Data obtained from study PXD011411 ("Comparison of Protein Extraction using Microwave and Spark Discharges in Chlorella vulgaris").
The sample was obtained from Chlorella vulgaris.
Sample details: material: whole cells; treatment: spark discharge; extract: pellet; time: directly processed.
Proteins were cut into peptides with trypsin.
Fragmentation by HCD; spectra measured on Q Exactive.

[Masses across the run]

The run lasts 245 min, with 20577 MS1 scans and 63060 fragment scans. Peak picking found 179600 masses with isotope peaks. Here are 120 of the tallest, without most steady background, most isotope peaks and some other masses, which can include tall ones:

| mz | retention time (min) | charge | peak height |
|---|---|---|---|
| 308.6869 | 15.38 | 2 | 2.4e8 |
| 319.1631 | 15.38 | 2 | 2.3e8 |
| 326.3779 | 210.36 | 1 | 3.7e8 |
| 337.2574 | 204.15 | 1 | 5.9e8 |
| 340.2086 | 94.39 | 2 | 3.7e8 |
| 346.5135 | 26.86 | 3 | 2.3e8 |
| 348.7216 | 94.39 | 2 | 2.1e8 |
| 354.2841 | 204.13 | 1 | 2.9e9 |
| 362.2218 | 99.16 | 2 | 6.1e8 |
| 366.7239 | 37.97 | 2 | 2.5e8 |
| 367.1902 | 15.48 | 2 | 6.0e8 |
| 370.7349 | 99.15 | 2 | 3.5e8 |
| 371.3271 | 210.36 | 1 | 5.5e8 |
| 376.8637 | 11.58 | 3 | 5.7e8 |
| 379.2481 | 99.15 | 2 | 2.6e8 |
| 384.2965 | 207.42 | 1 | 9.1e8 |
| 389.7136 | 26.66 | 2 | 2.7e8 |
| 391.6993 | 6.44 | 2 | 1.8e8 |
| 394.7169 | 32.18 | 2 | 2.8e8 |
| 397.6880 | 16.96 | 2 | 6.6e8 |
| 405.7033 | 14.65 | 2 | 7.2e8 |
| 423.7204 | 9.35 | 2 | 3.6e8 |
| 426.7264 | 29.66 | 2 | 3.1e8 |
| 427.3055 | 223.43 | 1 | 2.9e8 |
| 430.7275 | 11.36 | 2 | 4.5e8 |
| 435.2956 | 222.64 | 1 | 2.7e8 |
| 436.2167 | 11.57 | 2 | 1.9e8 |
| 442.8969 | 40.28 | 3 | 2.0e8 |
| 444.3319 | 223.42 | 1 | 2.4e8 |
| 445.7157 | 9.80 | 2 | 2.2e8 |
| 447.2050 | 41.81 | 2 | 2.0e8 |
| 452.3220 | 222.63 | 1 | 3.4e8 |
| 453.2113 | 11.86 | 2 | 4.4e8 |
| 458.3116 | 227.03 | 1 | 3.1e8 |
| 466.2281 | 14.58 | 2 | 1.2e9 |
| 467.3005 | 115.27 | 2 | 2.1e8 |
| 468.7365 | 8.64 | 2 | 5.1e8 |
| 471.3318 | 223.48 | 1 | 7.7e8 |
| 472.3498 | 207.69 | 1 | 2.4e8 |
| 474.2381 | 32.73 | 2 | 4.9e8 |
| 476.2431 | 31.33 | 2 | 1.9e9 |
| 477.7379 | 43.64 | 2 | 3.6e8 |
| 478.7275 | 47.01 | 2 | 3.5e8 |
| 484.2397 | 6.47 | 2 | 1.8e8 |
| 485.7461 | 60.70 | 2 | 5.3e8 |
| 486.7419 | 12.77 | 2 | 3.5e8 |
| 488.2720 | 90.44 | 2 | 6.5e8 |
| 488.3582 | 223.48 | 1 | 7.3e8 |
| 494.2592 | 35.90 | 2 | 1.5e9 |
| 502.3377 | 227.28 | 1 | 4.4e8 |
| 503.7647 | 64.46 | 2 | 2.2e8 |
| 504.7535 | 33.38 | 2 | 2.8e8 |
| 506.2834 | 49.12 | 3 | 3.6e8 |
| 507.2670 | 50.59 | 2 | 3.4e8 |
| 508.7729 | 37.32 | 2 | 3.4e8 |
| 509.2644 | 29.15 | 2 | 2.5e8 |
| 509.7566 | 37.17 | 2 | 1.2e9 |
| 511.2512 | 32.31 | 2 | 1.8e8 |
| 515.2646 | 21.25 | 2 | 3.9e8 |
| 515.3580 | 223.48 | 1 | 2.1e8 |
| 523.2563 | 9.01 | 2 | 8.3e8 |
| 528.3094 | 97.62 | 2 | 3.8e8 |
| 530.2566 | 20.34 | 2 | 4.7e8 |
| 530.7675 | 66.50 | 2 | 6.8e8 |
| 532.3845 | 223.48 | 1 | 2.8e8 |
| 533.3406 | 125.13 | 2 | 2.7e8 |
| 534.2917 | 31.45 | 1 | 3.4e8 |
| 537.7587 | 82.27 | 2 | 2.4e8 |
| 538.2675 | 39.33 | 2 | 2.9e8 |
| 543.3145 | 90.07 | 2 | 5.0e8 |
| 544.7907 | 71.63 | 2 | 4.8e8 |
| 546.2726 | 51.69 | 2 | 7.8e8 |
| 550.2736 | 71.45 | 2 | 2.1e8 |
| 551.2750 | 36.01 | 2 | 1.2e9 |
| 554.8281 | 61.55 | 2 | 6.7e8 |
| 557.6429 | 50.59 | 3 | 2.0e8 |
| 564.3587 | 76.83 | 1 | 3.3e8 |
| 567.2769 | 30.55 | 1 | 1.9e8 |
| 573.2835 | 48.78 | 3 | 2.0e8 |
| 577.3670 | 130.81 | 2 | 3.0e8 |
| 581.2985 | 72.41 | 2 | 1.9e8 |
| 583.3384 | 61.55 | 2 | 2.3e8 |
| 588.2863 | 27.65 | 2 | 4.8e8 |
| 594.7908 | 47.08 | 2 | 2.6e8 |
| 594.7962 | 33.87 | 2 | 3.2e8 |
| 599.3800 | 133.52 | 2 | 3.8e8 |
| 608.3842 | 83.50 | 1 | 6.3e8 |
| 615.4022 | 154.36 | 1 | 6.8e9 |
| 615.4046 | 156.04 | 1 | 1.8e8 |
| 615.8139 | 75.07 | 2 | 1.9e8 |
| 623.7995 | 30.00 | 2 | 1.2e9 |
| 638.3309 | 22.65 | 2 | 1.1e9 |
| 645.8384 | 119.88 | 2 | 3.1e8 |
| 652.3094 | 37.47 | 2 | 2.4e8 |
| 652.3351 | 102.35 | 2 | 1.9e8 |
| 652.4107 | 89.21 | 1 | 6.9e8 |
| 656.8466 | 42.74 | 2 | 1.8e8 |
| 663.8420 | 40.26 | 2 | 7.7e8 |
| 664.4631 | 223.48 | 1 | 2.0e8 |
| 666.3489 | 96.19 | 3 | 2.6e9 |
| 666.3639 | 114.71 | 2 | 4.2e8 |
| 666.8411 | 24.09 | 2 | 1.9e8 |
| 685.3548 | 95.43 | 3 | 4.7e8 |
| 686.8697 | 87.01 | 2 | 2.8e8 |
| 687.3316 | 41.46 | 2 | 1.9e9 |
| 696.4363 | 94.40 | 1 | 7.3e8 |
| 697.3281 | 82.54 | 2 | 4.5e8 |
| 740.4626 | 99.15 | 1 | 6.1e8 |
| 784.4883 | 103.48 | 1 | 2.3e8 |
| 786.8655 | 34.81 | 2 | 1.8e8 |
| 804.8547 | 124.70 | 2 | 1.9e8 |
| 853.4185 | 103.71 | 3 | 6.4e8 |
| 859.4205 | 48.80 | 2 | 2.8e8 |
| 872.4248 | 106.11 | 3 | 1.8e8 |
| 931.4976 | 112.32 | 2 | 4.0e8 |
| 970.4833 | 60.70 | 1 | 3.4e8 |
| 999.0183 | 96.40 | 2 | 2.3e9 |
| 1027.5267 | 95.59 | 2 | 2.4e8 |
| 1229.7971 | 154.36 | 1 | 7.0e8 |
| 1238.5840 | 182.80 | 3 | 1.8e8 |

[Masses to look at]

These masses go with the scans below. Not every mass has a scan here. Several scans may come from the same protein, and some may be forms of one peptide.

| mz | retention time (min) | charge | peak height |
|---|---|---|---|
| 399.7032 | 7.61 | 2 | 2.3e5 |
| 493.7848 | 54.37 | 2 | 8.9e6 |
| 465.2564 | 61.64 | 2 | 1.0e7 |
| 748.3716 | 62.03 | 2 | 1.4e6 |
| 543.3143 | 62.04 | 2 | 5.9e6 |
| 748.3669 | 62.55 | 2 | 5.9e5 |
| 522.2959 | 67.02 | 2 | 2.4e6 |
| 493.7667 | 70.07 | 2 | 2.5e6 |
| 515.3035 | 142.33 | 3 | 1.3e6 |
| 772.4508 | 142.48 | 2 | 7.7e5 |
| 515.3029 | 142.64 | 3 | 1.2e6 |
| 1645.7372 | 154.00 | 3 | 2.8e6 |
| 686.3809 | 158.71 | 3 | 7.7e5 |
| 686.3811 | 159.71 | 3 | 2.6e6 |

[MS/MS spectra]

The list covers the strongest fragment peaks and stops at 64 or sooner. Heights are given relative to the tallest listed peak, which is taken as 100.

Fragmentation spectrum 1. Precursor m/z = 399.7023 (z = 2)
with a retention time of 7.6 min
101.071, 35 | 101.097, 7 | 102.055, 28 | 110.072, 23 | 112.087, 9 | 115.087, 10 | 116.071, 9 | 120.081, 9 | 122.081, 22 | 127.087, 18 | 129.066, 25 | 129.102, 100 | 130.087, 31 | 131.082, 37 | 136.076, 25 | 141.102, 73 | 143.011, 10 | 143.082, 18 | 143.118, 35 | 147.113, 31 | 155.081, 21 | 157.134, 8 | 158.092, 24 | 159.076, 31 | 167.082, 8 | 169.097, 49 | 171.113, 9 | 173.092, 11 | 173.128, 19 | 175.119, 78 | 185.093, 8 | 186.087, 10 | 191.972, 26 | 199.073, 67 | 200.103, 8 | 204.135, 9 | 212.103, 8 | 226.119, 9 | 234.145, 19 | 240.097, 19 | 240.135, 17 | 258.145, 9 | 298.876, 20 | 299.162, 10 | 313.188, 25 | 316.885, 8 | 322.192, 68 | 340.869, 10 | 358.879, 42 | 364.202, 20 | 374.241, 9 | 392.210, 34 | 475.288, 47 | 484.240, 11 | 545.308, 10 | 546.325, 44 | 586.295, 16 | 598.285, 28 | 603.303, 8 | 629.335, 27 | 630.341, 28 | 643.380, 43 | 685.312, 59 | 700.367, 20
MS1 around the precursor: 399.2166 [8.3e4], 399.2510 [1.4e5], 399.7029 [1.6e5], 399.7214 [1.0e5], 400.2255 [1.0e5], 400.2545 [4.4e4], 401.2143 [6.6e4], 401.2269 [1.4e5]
Identified fragments: 147.11 y1 +K, 234.15 y2 +S, 484.24 y4 +SY, 598.29 y5 +N, 685.31 y6 +S, 129.10 y1-H2O, 130.09 y1-NH3, 173.13 a2, 136.08 imm Y
ID: ISNSYSK
Match probability: 0.90
Source protein: ATP synthase subunit alpha (atp1, A0A650ANL6)

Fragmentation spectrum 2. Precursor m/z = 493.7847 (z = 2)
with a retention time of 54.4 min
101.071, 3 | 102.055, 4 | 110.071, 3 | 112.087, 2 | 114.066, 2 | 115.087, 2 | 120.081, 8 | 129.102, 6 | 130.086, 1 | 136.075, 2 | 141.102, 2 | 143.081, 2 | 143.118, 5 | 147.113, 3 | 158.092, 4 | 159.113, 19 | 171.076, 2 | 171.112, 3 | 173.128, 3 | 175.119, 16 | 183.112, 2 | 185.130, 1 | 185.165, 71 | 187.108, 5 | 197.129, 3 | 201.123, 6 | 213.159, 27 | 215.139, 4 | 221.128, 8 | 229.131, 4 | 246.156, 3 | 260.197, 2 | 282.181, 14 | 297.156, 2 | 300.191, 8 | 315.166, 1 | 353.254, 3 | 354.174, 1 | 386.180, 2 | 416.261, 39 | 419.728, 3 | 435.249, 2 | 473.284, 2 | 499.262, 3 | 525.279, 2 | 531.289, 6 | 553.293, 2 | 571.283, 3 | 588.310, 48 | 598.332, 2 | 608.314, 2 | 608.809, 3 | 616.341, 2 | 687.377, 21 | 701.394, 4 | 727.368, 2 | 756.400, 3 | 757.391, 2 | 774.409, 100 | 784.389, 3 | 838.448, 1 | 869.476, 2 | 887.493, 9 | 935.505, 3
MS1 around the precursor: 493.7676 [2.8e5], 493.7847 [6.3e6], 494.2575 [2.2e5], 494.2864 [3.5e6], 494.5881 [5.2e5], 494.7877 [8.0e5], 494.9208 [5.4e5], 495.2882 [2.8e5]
Identified fragments: 175.12 y1 +R, 246.16 y2 +A, 416.26 y4 +GI, 531.29 y5 +D, 588.31 y6 +G, 687.38 y7 +V, 774.41 y8 +S, 887.49 y9 +L, 213.16 b2 +VL, 300.19 b3 +S, 158.09 y1-NH3, 229.13 y2-NH3, 571.28 y6-NH3, 756.40 y8-H2O, 869.48 y9-H2O, 435.25 y9-H2O 2+, 282.18 b3-H2O, 553.29 b6-H2O, 185.17 a2, 143.12 internal GI-CO, 159.11 internal SV-CO, 171.11 internal GI, 173.13 internal LS-CO, 183.11 internal LS-H2O, 185.13 internal IA, 187.11 internal SV, 201.12 internal LS, 112.09 imm R-NH3
ID: VLSVGDGIAR
Match probability: 0.99
Source protein: ATP synthase subunit alpha (atp1, A0A650ANL6)

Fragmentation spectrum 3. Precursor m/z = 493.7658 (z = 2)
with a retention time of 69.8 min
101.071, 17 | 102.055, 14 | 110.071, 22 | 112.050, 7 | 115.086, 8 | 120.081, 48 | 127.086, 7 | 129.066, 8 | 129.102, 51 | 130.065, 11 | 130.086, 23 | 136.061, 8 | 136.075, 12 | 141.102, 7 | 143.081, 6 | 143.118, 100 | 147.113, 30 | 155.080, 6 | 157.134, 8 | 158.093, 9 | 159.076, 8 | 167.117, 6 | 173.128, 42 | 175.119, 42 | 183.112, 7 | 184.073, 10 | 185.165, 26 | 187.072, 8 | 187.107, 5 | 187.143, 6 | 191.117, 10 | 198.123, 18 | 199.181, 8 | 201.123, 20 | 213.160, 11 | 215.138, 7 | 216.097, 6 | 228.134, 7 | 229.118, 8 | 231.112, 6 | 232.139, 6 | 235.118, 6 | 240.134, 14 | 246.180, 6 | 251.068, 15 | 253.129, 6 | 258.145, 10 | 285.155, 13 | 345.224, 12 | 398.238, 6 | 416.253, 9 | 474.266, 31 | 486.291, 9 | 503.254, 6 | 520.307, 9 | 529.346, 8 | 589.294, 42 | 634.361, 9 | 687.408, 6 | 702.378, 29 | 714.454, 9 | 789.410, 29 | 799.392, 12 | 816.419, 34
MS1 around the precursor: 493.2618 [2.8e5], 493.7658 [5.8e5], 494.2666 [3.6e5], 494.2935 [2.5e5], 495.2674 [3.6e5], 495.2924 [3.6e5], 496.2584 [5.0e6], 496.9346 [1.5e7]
Identified fragments: 175.12 y1 +R, 232.14 y2 +G, 345.22 y3 +I, 474.27 y4 +E, 589.29 y5 +D, 702.38 y6 +I, 816.42 y7 +N, 285.16 b2 +[+57.0215]-IN, 398.24 b3 +I, 158.09 y1-NH3, 799.39 y7-NH3, 143.12 a1, 102.06 imm E
ID: [+57.0215]-INIDEIGR
Match probability: 0.90
Source protein: ATP synthase subunit alpha (atp1, A0A650ANL6)

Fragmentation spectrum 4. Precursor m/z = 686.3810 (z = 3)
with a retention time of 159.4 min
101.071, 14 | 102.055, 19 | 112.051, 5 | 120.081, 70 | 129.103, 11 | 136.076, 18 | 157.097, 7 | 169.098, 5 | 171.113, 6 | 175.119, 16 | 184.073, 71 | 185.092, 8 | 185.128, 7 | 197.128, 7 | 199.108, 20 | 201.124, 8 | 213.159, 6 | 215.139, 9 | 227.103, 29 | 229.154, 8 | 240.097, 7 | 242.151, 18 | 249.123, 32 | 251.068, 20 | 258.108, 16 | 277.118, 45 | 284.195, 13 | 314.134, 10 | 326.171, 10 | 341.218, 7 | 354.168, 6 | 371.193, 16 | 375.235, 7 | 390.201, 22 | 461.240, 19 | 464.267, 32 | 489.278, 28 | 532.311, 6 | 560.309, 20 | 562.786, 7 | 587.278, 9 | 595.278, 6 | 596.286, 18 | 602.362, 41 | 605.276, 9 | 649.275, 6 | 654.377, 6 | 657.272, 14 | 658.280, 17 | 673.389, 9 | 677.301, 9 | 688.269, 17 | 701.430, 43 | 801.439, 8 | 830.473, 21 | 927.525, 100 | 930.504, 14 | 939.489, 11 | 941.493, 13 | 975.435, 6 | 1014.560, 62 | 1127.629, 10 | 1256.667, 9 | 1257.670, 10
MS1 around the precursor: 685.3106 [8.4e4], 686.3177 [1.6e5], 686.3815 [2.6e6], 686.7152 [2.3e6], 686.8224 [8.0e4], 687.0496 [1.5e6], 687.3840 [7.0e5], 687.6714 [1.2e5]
Identified fragments: 175.12 y1 +R, 375.24 y3 +SI, 489.28 y4 +N, 602.36 y5 +L, 701.43 y6 +V, 830.47 y7 +E, 927.53 y8 +P, 464.27 y8 2+, 1014.56 y9 +S, 1127.63 y10 +I, 277.12 b2 +FE, 390.20 b3 +L, 461.24 b4 +A, 560.31 b5 +V, 673.39 b6 +L, 930.50 b8 +QE, 249.12 a2, 532.31 a5, 157.10 internal SP-CO, 171.11 internal AV, 185.09 internal SP, 185.13 internal LA, 199.11 internal PE-CO, 201.12 internal IS, 213.16 internal VL, 227.10 internal PE, 240.10 internal QE-H2O, 242.15 internal LQ, 258.11 internal QE, 284.20 internal LAV, 314.13 internal SPE, 326.17 internal PEV, 341.22 internal VLQ, 371.19 internal LQE, 101.07 imm Q, 102.06 imm E, 120.08 imm F
ID: FELAVLQEISPEVLNSIR
Match probability: 0.99
Source protein: ATP synthase subunit alpha (atp1, A0A650ANL6)

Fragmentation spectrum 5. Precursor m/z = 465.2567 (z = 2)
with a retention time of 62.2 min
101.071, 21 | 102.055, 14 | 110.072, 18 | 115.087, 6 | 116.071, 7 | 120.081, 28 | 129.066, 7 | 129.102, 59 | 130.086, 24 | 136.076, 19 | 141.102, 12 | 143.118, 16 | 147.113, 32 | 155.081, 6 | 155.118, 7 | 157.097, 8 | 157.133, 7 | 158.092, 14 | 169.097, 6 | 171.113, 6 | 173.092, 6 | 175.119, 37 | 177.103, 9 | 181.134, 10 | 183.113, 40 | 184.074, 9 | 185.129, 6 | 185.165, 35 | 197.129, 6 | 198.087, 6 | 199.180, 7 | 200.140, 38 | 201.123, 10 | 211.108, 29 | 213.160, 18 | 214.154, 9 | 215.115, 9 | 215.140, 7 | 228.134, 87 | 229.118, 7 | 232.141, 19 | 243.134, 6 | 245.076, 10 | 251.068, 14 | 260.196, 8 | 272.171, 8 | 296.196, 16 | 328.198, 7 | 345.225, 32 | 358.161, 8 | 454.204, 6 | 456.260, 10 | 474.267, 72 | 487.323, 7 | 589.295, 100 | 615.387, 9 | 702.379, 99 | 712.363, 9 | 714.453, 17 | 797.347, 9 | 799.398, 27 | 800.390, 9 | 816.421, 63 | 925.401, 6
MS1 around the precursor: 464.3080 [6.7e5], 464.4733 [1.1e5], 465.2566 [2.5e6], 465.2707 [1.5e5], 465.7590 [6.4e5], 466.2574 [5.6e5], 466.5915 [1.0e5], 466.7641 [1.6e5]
Relative to scan 3, this peptide measures about 57.02 Da lighter. Recurring here: that scan's y1, y2, y3, y4, y5, y6 and y7. Moved by the same mass: that scan's b2 to 228.13.
Identified fragments: 175.12 y1 +R, 232.14 y2 +G, 345.23 y3 +I, 474.27 y4 +E, 589.30 y5 +D, 702.38 y6 +I, 816.42 y7 +N, 228.13 b2 +IN, 158.09 y1-NH3, 215.12 y2-NH3, 328.20 y3-NH3, 456.26 y4-H2O, 799.40 y7-NH3, 211.11 b2-NH3, 200.14 a2, 143.12 internal IG-CO, 171.11 internal IG, 201.12 internal ID-CO, 215.14 internal EI-CO, 229.12 internal ID, 243.13 internal EI, 245.08 internal DE, 358.16 internal IDE, 102.06 imm E
ID: INIDEIGR
Match probability: 0.99
Source protein: ATP synthase subunit alpha (atp1, A0A650ANL6)

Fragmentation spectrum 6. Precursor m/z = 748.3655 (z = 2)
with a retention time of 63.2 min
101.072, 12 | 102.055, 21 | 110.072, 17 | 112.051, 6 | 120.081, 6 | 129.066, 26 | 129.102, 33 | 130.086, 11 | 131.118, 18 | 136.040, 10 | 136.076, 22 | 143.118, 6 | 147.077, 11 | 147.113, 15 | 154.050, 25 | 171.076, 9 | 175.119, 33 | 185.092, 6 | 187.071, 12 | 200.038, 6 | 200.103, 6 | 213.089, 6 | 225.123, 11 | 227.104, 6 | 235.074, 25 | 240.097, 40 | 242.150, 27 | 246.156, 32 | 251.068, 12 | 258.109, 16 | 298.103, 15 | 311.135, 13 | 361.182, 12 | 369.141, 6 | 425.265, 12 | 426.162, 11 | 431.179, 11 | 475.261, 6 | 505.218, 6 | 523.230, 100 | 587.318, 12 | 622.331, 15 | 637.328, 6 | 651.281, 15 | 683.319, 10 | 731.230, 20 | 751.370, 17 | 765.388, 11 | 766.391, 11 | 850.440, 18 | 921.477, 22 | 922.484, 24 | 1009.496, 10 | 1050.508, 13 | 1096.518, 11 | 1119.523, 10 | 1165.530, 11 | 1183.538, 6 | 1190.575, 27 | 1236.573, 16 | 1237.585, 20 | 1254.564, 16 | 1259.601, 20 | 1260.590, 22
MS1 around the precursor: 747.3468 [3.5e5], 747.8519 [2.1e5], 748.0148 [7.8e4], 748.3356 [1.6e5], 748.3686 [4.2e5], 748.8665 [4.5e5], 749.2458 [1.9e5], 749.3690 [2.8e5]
Identified fragments: 175.12 y1 +R, 475.26 y5, 622.33 y6 +F, 751.37 y7 +E, 850.44 y8 +V, 1183.54 y11 +GEM[+15.9949], 1254.56 y12 +A, 242.15 b2 +IQ, 1165.53 b11, 1190.58 y12-CH4SO, 1236.57 y12-H2O, 683.32 y13-NH3 2+, 225.12 b2-NH3, 101.07 imm Q, 102.06 imm E, 120.08 imm F, 1237.59 y12-H2O 13C
ID: IQAGEM[+15.9949]VEFGSGVR
Match probability: 0.99
Source protein: ATP synthase subunit alpha (atp1, A0A650ANL6)

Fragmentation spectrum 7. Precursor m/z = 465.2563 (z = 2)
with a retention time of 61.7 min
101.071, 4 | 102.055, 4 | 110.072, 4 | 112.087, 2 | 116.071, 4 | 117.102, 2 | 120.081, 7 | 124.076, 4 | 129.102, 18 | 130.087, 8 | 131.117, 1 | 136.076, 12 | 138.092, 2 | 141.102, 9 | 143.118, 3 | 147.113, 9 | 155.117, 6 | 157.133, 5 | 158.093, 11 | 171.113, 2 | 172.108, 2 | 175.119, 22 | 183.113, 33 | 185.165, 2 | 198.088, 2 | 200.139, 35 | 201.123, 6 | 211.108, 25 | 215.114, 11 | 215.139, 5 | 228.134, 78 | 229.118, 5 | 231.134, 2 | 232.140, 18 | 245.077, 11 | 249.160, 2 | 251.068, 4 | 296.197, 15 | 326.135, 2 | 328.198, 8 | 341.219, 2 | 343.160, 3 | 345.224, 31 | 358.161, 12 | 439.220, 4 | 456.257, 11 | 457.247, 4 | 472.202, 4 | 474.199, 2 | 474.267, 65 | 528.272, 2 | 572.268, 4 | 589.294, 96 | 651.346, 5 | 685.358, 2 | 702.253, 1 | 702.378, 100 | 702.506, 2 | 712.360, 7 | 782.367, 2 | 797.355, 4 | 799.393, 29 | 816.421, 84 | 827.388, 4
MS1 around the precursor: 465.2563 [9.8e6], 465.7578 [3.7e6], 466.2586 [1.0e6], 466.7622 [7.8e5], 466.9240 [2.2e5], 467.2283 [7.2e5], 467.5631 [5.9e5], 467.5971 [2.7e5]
The same precursor as scan 5. The peaks in common include scan 5's b2, y1, y2, y3, y4, y5, y6 and y7.
Identified fragments: 175.12 y1 +R, 232.14 y2 +G, 345.22 y3 +I, 474.27 y4 +E, 589.29 y5 +D, 702.38 y6 +I, 816.42 y7 +N, 228.13 b2 +IN, 341.22 b3 +I, 158.09 y1-NH3, 215.11 y2-NH3, 328.20 y3-NH3, 456.26 y4-H2O, 572.27 y5-NH3, 685.36 y6-NH3, 799.39 y7-NH3, 211.11 b2-NH3, 439.22 b4-NH3, 200.14 a2, 143.12 internal IG-CO, 171.11 internal IG, 201.12 internal ID-CO, 229.12 internal ID, 245.08 internal DE, 343.16 internal NID, 358.16 internal IDE, 472.20 internal NIDE, 102.06 imm E, 112.09 imm R-NH3
ID: INIDEIGR
Match probability: 0.99
Source protein: ATP synthase subunit alpha (atp1, A0A650ANL6)

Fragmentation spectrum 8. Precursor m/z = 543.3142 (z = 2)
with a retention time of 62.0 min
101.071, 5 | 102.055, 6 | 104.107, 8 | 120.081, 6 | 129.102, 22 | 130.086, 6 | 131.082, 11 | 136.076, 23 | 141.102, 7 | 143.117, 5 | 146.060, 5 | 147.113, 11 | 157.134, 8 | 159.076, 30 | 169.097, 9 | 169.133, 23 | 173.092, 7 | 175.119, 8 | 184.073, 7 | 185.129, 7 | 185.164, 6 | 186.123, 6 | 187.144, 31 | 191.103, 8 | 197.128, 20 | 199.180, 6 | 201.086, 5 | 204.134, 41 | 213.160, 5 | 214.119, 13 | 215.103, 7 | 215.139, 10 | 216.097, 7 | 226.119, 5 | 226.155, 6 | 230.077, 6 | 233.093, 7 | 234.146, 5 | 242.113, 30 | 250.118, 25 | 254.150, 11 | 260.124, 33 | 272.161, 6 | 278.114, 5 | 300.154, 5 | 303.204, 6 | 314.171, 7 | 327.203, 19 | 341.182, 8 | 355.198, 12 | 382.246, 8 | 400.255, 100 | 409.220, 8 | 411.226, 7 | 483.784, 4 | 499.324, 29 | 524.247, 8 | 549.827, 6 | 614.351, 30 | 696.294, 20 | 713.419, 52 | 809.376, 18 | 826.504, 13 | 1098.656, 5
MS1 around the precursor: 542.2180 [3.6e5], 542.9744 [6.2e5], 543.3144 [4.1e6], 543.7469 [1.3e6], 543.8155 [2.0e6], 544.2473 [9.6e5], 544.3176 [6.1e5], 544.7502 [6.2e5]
Identified fragments: 147.11 y1 +K, 204.13 y2 +G, 303.20 y3 +V, 400.26 y4 +P, 499.32 y5 +V, 614.35 y6 +D, 713.42 y7 +V, 826.50 y8 +I, 159.08 b2 +TG, 260.12 b3 +T, 129.10 y1-H2O, 130.09 y1-NH3, 186.12 y2-H2O, 382.25 y4-H2O, 483.78 y10-H2O 2+, 242.11 b3-H2O, 355.20 b4-H2O, 131.08 a2, 169.13 internal VP-CO, 185.16 internal IV-CO, 187.14 internal TI-CO, 197.13 internal VP, 213.16 internal IV, 215.10 internal VD, 215.14 internal TI, 254.15 internal PVG, 272.16 internal GTI, 314.17 internal VDV, 411.23 internal VDVP
ID: TGTIVDVPVGK
Match probability: 0.99
Source protein: ATP synthase subunit alpha (atp1, A0A650ANL6)

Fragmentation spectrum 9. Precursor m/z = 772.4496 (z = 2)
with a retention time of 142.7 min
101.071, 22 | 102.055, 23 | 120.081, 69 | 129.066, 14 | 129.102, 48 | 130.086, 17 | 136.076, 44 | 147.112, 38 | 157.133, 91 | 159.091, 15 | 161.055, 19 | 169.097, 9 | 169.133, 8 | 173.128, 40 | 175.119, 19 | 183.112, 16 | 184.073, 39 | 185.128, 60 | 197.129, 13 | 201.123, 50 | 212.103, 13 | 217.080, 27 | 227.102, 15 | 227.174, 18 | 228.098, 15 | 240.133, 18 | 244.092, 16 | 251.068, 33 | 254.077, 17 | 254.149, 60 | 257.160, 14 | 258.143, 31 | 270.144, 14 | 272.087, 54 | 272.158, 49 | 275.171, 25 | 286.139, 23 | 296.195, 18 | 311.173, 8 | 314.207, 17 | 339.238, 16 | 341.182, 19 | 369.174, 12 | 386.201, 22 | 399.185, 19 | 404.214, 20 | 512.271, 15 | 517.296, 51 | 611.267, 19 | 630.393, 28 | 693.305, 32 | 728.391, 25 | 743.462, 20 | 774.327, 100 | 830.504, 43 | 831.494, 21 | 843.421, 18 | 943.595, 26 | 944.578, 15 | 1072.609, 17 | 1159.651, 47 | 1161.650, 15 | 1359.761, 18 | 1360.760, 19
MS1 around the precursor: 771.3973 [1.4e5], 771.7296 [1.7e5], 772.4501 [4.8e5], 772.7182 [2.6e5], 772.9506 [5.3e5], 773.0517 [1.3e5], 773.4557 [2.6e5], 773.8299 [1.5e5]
Identified fragments: 147.11 y1 +K, 275.17 y2 +Q, 404.21 y3 +E, 517.30 y4 +L, 630.39 y5 +L, 743.46 y6 +L, 830.50 y7 +S, 943.60 y8 +I, 1072.61 y9 +E, 1159.65 y10 +S, 1359.76 y12 +SL, 185.13 b2 +AL, 272.16 b3 +S, 129.10 y1-H2O, 130.09 y1-NH3, 257.16 y2-H2O, 258.14 y2-NH3, 386.20 y3-H2O, 254.15 b3-H2O, 157.13 a2, 296.20 internal LSL-H2O, 314.21 internal LSL, 101.07 imm Q, 102.06 imm E, 1360.76 y12 13C
ID: ALSLSEISLLLEQK
Match probability: 0.99
Source protein: ATP synthase subunit alpha (atp1, A0A650ANL6)

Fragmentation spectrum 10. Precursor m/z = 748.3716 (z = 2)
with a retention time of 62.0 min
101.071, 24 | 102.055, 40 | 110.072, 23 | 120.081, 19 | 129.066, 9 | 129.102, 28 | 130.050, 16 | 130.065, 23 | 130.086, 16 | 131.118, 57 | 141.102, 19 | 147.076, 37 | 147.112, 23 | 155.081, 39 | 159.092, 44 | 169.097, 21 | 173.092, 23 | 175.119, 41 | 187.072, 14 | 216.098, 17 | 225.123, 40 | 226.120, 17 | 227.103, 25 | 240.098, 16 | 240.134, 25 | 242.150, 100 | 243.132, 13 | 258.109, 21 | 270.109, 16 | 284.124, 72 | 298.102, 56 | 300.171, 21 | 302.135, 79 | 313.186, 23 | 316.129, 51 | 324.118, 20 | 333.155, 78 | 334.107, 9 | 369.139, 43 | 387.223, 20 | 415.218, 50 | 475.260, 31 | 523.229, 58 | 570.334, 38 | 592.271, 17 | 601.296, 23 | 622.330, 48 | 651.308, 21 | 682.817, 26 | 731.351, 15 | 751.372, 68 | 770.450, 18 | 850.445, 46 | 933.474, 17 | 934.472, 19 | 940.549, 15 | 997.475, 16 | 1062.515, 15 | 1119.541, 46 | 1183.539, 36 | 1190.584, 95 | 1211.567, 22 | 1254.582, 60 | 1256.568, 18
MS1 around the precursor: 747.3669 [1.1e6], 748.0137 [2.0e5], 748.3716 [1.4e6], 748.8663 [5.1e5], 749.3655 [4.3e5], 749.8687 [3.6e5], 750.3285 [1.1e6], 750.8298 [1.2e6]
The same precursor as scan 6. The peaks in common include scan 6's b2, y1, y5, y6, y7, y8, y11 and y12.
Identified fragments: 175.12 y1 +R, 475.26 y5, 622.33 y6 +F, 751.37 y7 +E, 850.45 y8 +V, 997.48 y9 +M[+15.9949], 1183.54 y11 +GE, 592.27 y11 2+, 1254.58 y12 +A, 242.15 b2 +IQ, 313.19 b3 +A, 933.47 y9-CH4SO, 1062.52 y10-CH4SO, 1119.54 y11-CH4SO, 1190.58 y12-CH4SO, 682.82 y13-H2O 2+, 225.12 b2-NH3, 240.10 internal AGE-H2O, 258.11 internal AGE, 334.11 internal GEM[+15.9949], 101.07 imm Q, 102.06 imm E, 120.08 imm F, 934.47 y9-CH4SO 13C
ID: IQAGEM[+15.9949]VEFGSGVR
Match probability: 0.90
Source protein: ATP synthase subunit alpha (atp1, A0A650ANL6)

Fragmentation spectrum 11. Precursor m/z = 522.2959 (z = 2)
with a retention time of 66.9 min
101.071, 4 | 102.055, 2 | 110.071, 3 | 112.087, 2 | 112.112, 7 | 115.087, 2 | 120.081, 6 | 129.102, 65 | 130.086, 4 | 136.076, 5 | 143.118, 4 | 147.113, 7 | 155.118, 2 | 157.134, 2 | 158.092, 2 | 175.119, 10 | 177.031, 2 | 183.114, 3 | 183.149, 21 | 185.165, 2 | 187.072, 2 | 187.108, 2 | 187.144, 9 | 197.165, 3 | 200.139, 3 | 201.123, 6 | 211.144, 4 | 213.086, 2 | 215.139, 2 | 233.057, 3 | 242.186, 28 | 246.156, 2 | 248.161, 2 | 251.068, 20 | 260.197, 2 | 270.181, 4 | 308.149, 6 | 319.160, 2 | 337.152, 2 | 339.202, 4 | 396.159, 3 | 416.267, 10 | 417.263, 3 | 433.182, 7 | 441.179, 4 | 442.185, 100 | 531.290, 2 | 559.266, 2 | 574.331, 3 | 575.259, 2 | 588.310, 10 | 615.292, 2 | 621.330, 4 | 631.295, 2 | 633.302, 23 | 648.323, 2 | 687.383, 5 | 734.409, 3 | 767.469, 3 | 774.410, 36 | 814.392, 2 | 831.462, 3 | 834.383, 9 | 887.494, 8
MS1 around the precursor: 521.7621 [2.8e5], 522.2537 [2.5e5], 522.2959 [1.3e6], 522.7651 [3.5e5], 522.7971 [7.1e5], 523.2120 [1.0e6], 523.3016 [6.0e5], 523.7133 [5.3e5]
Against scan 2, the neutral mass is about 57.02 Da heavier. Shared peaks include that scan's y1, y2, y5, y6, y7, y8 and y9. Moved by the same mass: scan 2's b2 to 270.18.
Identified fragments: 175.12 y1 +R, 246.16 y2 +A, 531.29 y5 +DGI, 588.31 y6 +G, 687.38 y7 +V, 774.41 y8 +S, 887.49 y9 +L, 270.18 b2 +[+57.0215]-VL, 158.09 y1-NH3, 339.20 b3-H2O, 129.10 a1, 242.19 a2, 112.09 imm R-NH3
ID: [+57.0215]-VLSVGDGIAR
Match probability: 0.85
Source protein: ATP synthase subunit alpha (atp1, A0A650ANL6)

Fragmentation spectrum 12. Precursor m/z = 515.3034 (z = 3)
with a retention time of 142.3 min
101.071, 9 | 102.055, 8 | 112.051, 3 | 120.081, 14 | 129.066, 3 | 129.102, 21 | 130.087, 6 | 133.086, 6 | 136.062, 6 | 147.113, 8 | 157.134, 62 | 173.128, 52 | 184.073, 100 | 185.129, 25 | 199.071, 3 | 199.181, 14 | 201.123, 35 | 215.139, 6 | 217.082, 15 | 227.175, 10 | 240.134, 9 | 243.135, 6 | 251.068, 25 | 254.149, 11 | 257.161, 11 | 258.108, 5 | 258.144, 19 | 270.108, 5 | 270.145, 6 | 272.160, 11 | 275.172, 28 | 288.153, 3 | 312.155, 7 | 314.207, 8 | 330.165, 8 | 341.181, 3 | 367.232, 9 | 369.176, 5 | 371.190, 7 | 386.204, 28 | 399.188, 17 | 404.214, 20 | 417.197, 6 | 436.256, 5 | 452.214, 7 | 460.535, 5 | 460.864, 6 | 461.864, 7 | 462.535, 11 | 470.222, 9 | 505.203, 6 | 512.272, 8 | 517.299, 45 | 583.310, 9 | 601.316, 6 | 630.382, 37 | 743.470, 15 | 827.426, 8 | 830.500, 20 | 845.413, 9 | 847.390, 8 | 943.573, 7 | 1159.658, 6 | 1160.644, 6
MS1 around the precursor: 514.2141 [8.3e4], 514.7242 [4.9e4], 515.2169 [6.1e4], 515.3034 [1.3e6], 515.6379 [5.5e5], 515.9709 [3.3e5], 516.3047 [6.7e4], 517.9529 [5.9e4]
Same neutral mass as scan 9, at another charge and at about the same time. The peaks in common include scan 9's y1, y2, y3, y4, y5, y6, y7 and y10.
Identified fragments: 147.11 y1 +K, 275.17 y2 +Q, 404.21 y3 +E, 517.30 y4 +L, 630.38 y5 +L, 743.47 y6 +L, 830.50 y7 +S, 1159.66 y10 +SEI, 185.13 b2 +AL, 272.16 b3 +S, 601.32 b6 +LSE, 129.10 y1-H2O, 130.09 y1-NH3, 257.16 y2-H2O, 258.14 y2-NH3, 386.20 y3-H2O, 254.15 b3-H2O, 367.23 b4-H2O, 583.31 b6-H2O, 157.13 a2, 173.13 internal LS-CO, 199.07 internal SE-H2O, 199.18 internal LL-CO, 201.12 internal LS, 215.14 internal EI-CO, 217.08 internal SE, 227.18 internal LL, 243.14 internal EI, 258.11 internal EQ, 312.16 internal LSE-H2O, 314.21 internal LSL, 330.17 internal LSE, 371.19 internal LEQ, 417.20 internal SLSE, 101.07 imm Q, 102.06 imm E
ID: ALSLSEISLLLEQK
Match probability: 0.99
Source protein: ATP synthase subunit alpha (atp1, A0A650ANL6)

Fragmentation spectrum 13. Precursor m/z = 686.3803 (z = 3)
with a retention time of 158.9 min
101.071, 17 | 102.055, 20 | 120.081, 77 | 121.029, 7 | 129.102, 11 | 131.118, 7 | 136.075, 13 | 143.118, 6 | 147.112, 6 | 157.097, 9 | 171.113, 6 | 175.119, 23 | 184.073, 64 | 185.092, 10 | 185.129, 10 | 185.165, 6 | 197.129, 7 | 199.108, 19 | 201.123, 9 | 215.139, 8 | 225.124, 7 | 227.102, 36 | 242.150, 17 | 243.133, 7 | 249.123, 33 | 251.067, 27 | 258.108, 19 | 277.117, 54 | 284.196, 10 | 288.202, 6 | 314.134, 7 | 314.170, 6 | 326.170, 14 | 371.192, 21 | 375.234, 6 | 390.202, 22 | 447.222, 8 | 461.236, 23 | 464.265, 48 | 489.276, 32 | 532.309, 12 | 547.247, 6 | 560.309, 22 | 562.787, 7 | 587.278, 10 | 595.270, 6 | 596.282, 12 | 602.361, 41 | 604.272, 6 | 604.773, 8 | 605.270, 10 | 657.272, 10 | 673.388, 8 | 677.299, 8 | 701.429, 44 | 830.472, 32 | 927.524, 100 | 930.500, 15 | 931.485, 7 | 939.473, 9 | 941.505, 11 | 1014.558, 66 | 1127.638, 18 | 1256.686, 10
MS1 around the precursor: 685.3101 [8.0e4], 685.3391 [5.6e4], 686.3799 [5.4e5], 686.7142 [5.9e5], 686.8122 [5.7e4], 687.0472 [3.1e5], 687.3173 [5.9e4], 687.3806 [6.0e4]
The same precursor as scan 4. The peaks in common include scan 4's y4, y5, y6, y7, y8, y8 2+, y9 and y10.
Identified fragments: 175.12 y1 +R, 288.20 y2 +I, 375.23 y3 +S, 489.28 y4 +N, 602.36 y5 +L, 701.43 y6 +V, 830.47 y7 +E, 927.52 y8 +P, 464.27 y8 2+, 1014.56 y9 +S, 1127.64 y10 +I, 1256.69 y11 +E, 277.12 b2 +FE, 390.20 b3 +L, 461.24 b4 +A, 560.31 b5 +V, 673.39 b6 +L, 930.50 b8 +QE, 249.12 a2, 532.31 a5, 143.12 internal AV-CO, 157.10 internal SP-CO, 171.11 internal AV, 185.09 internal SP, 185.13 internal LA, 199.11 internal PE-CO, 201.12 internal IS, 215.14 internal EL-CO, 225.12 internal EL-H2O, 227.10 internal PE, 242.15 internal LQ, 243.13 internal EL, 258.11 internal QE, 284.20 internal LAV, 314.13 internal SPE, 314.17 internal ELA, 326.17 internal PEV, 371.19 internal LQE, 101.07 imm Q, 102.06 imm E, 120.08 imm F
ID: FELAVLQEISPEVLNSIR
Match probability: 0.99
Source protein: ATP synthase subunit alpha (atp1, A0A650ANL6)

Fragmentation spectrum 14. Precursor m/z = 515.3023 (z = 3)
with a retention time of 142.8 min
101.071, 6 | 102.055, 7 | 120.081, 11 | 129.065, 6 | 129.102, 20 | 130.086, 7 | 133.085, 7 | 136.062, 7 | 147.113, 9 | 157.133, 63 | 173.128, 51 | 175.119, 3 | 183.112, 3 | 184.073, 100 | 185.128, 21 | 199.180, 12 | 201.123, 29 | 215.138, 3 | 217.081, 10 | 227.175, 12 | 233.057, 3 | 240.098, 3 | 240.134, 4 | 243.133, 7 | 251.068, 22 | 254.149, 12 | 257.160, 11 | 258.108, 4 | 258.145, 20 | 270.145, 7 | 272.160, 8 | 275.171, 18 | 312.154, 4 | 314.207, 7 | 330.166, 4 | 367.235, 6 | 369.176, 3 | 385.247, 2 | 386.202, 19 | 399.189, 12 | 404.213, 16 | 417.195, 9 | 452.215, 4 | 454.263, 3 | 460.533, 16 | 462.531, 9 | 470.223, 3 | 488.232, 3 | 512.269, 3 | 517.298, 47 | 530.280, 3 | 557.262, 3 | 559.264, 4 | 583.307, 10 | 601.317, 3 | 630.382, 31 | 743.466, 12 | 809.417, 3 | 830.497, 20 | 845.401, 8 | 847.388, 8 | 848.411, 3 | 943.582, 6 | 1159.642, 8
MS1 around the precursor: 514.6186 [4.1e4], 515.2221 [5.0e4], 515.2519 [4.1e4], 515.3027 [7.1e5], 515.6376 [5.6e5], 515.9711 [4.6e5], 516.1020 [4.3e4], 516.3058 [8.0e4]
The same neutral mass as scan 9, at another charge and at about the same time. The peaks in common include scan 9's y1, y2, y3, y4, y5, y6, y7 and y8.
Identified fragments: 147.11 y1 +K, 275.17 y2 +Q, 404.21 y3 +E, 517.30 y4 +L, 630.38 y5 +L, 743.47 y6 +L, 830.50 y7 +S, 943.58 y8 +I, 185.13 b2 +AL, 272.16 b3 +S, 385.25 b4 +L, 601.32 b6 +SE, 129.10 y1-H2O, 130.09 y1-NH3, 257.16 y2-H2O, 258.15 y2-NH3, 386.20 y3-H2O, 254.15 b3-H2O, 367.24 b4-H2O, 454.26 b5-H2O, 583.31 b6-H2O, 157.13 a2, 173.13 internal LS-CO, 183.11 internal LS-H2O, 199.18 internal LL-CO, 201.12 internal LS, 215.14 internal EI-CO, 217.08 internal SE, 227.18 internal LL, 240.10 internal EQ-H2O, 243.13 internal EI, 258.11 internal EQ, 312.15 internal LSE-H2O, 314.21 internal LSL, 330.17 internal LSE, 417.20 internal SLSE, 101.07 imm Q, 102.06 imm E
ID: ALSLSEISLLLEQK
Match probability: 0.99
Source protein: ATP synthase subunit alpha (atp1, A0A650ANL6)

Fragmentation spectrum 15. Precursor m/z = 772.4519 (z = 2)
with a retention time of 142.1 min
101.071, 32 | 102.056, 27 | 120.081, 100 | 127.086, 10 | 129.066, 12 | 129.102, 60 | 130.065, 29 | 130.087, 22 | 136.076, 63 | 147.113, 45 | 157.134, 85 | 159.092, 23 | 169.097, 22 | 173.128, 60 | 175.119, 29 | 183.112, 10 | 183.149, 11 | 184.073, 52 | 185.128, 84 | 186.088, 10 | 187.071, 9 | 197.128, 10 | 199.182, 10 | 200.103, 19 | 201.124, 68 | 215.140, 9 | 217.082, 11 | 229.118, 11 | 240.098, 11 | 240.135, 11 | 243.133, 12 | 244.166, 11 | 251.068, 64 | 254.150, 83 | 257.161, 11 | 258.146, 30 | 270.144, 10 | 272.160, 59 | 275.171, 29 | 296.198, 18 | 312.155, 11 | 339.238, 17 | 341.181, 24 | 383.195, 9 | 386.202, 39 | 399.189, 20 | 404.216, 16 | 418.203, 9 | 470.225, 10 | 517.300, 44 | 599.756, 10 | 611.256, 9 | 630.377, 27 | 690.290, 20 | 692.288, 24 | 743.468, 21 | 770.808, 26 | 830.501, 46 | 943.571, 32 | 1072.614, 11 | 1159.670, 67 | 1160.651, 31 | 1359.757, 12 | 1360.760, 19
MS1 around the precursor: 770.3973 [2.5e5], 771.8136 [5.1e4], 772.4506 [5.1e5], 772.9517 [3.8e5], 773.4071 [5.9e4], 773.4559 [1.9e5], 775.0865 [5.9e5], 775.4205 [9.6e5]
Same neutral mass as scan 12, at another charge and at about the same time. Recurring here: that scan's y1, y2, y3, y4, y5, y6, y7 and y10.
Identified fragments: 147.11 y1 +K, 275.17 y2 +Q, 404.22 y3 +E, 517.30 y4 +L, 630.38 y5 +L, 743.47 y6 +L, 830.50 y7 +S, 943.57 y8 +I, 1072.61 y9 +E, 1159.67 y10 +S, 1359.76 y12 +SL, 185.13 b2 +AL, 272.16 b3 +S, 129.10 y1-H2O, 130.09 y1-NH3, 257.16 y2-H2O, 258.15 y2-NH3, 386.20 y3-H2O, 254.15 b3-H2O, 157.13 a2, 244.17 a3, 173.13 internal LS-CO, 183.11 internal LS-H2O, 201.12 internal LS, 215.14 internal EI-CO, 217.08 internal SE, 243.13 internal EI, 101.07 imm Q, 102.06 imm E, 1360.76 y12 13C
ID: ALSLSEISLLLEQK
Match probability: 0.99
Source protein: ATP synthase subunit alpha (atp1, A0A650ANL6)

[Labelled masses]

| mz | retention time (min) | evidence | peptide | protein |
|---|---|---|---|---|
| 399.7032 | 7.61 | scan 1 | ISNSYSK | atp1 |
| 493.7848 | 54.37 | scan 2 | VLSVGDGIAR | atp1 |
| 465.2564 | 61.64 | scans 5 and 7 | INIDEIGR | atp1 |
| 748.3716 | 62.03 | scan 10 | IQAGEM[+15.9949]VEFGSGVR | atp1 |
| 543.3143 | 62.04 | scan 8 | TGTIVDVPVGK | atp1 |
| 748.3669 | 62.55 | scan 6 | IQAGEM[+15.9949]VEFGSGVR | atp1 |
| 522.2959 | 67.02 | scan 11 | [+57.0215]-VLSVGDGIAR | atp1 |
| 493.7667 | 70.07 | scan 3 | [+57.0215]-INIDEIGR | atp1 |
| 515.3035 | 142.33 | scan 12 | ALSLSEISLLLEQK | atp1 |
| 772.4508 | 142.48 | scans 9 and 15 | ALSLSEISLLLEQK | atp1 |
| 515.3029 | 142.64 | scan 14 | ALSLSEISLLLEQK | atp1 |
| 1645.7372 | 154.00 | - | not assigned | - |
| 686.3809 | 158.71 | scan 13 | FELAVLQEISPEVLNSIR | atp1 |
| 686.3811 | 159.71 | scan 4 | FELAVLQEISPEVLNSIR | atp1 |

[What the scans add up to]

- Scans 1, 2, 3, 4, 5, 6, 7, 8, 9, 10, 11, 12, 13, 14 and 15: 7 peptides of ATP synthase subunit alpha (atp1, A0A650ANL6). These scans cover residues 2-40, 47-60, 91-101 and 464-481 of its 509 residues.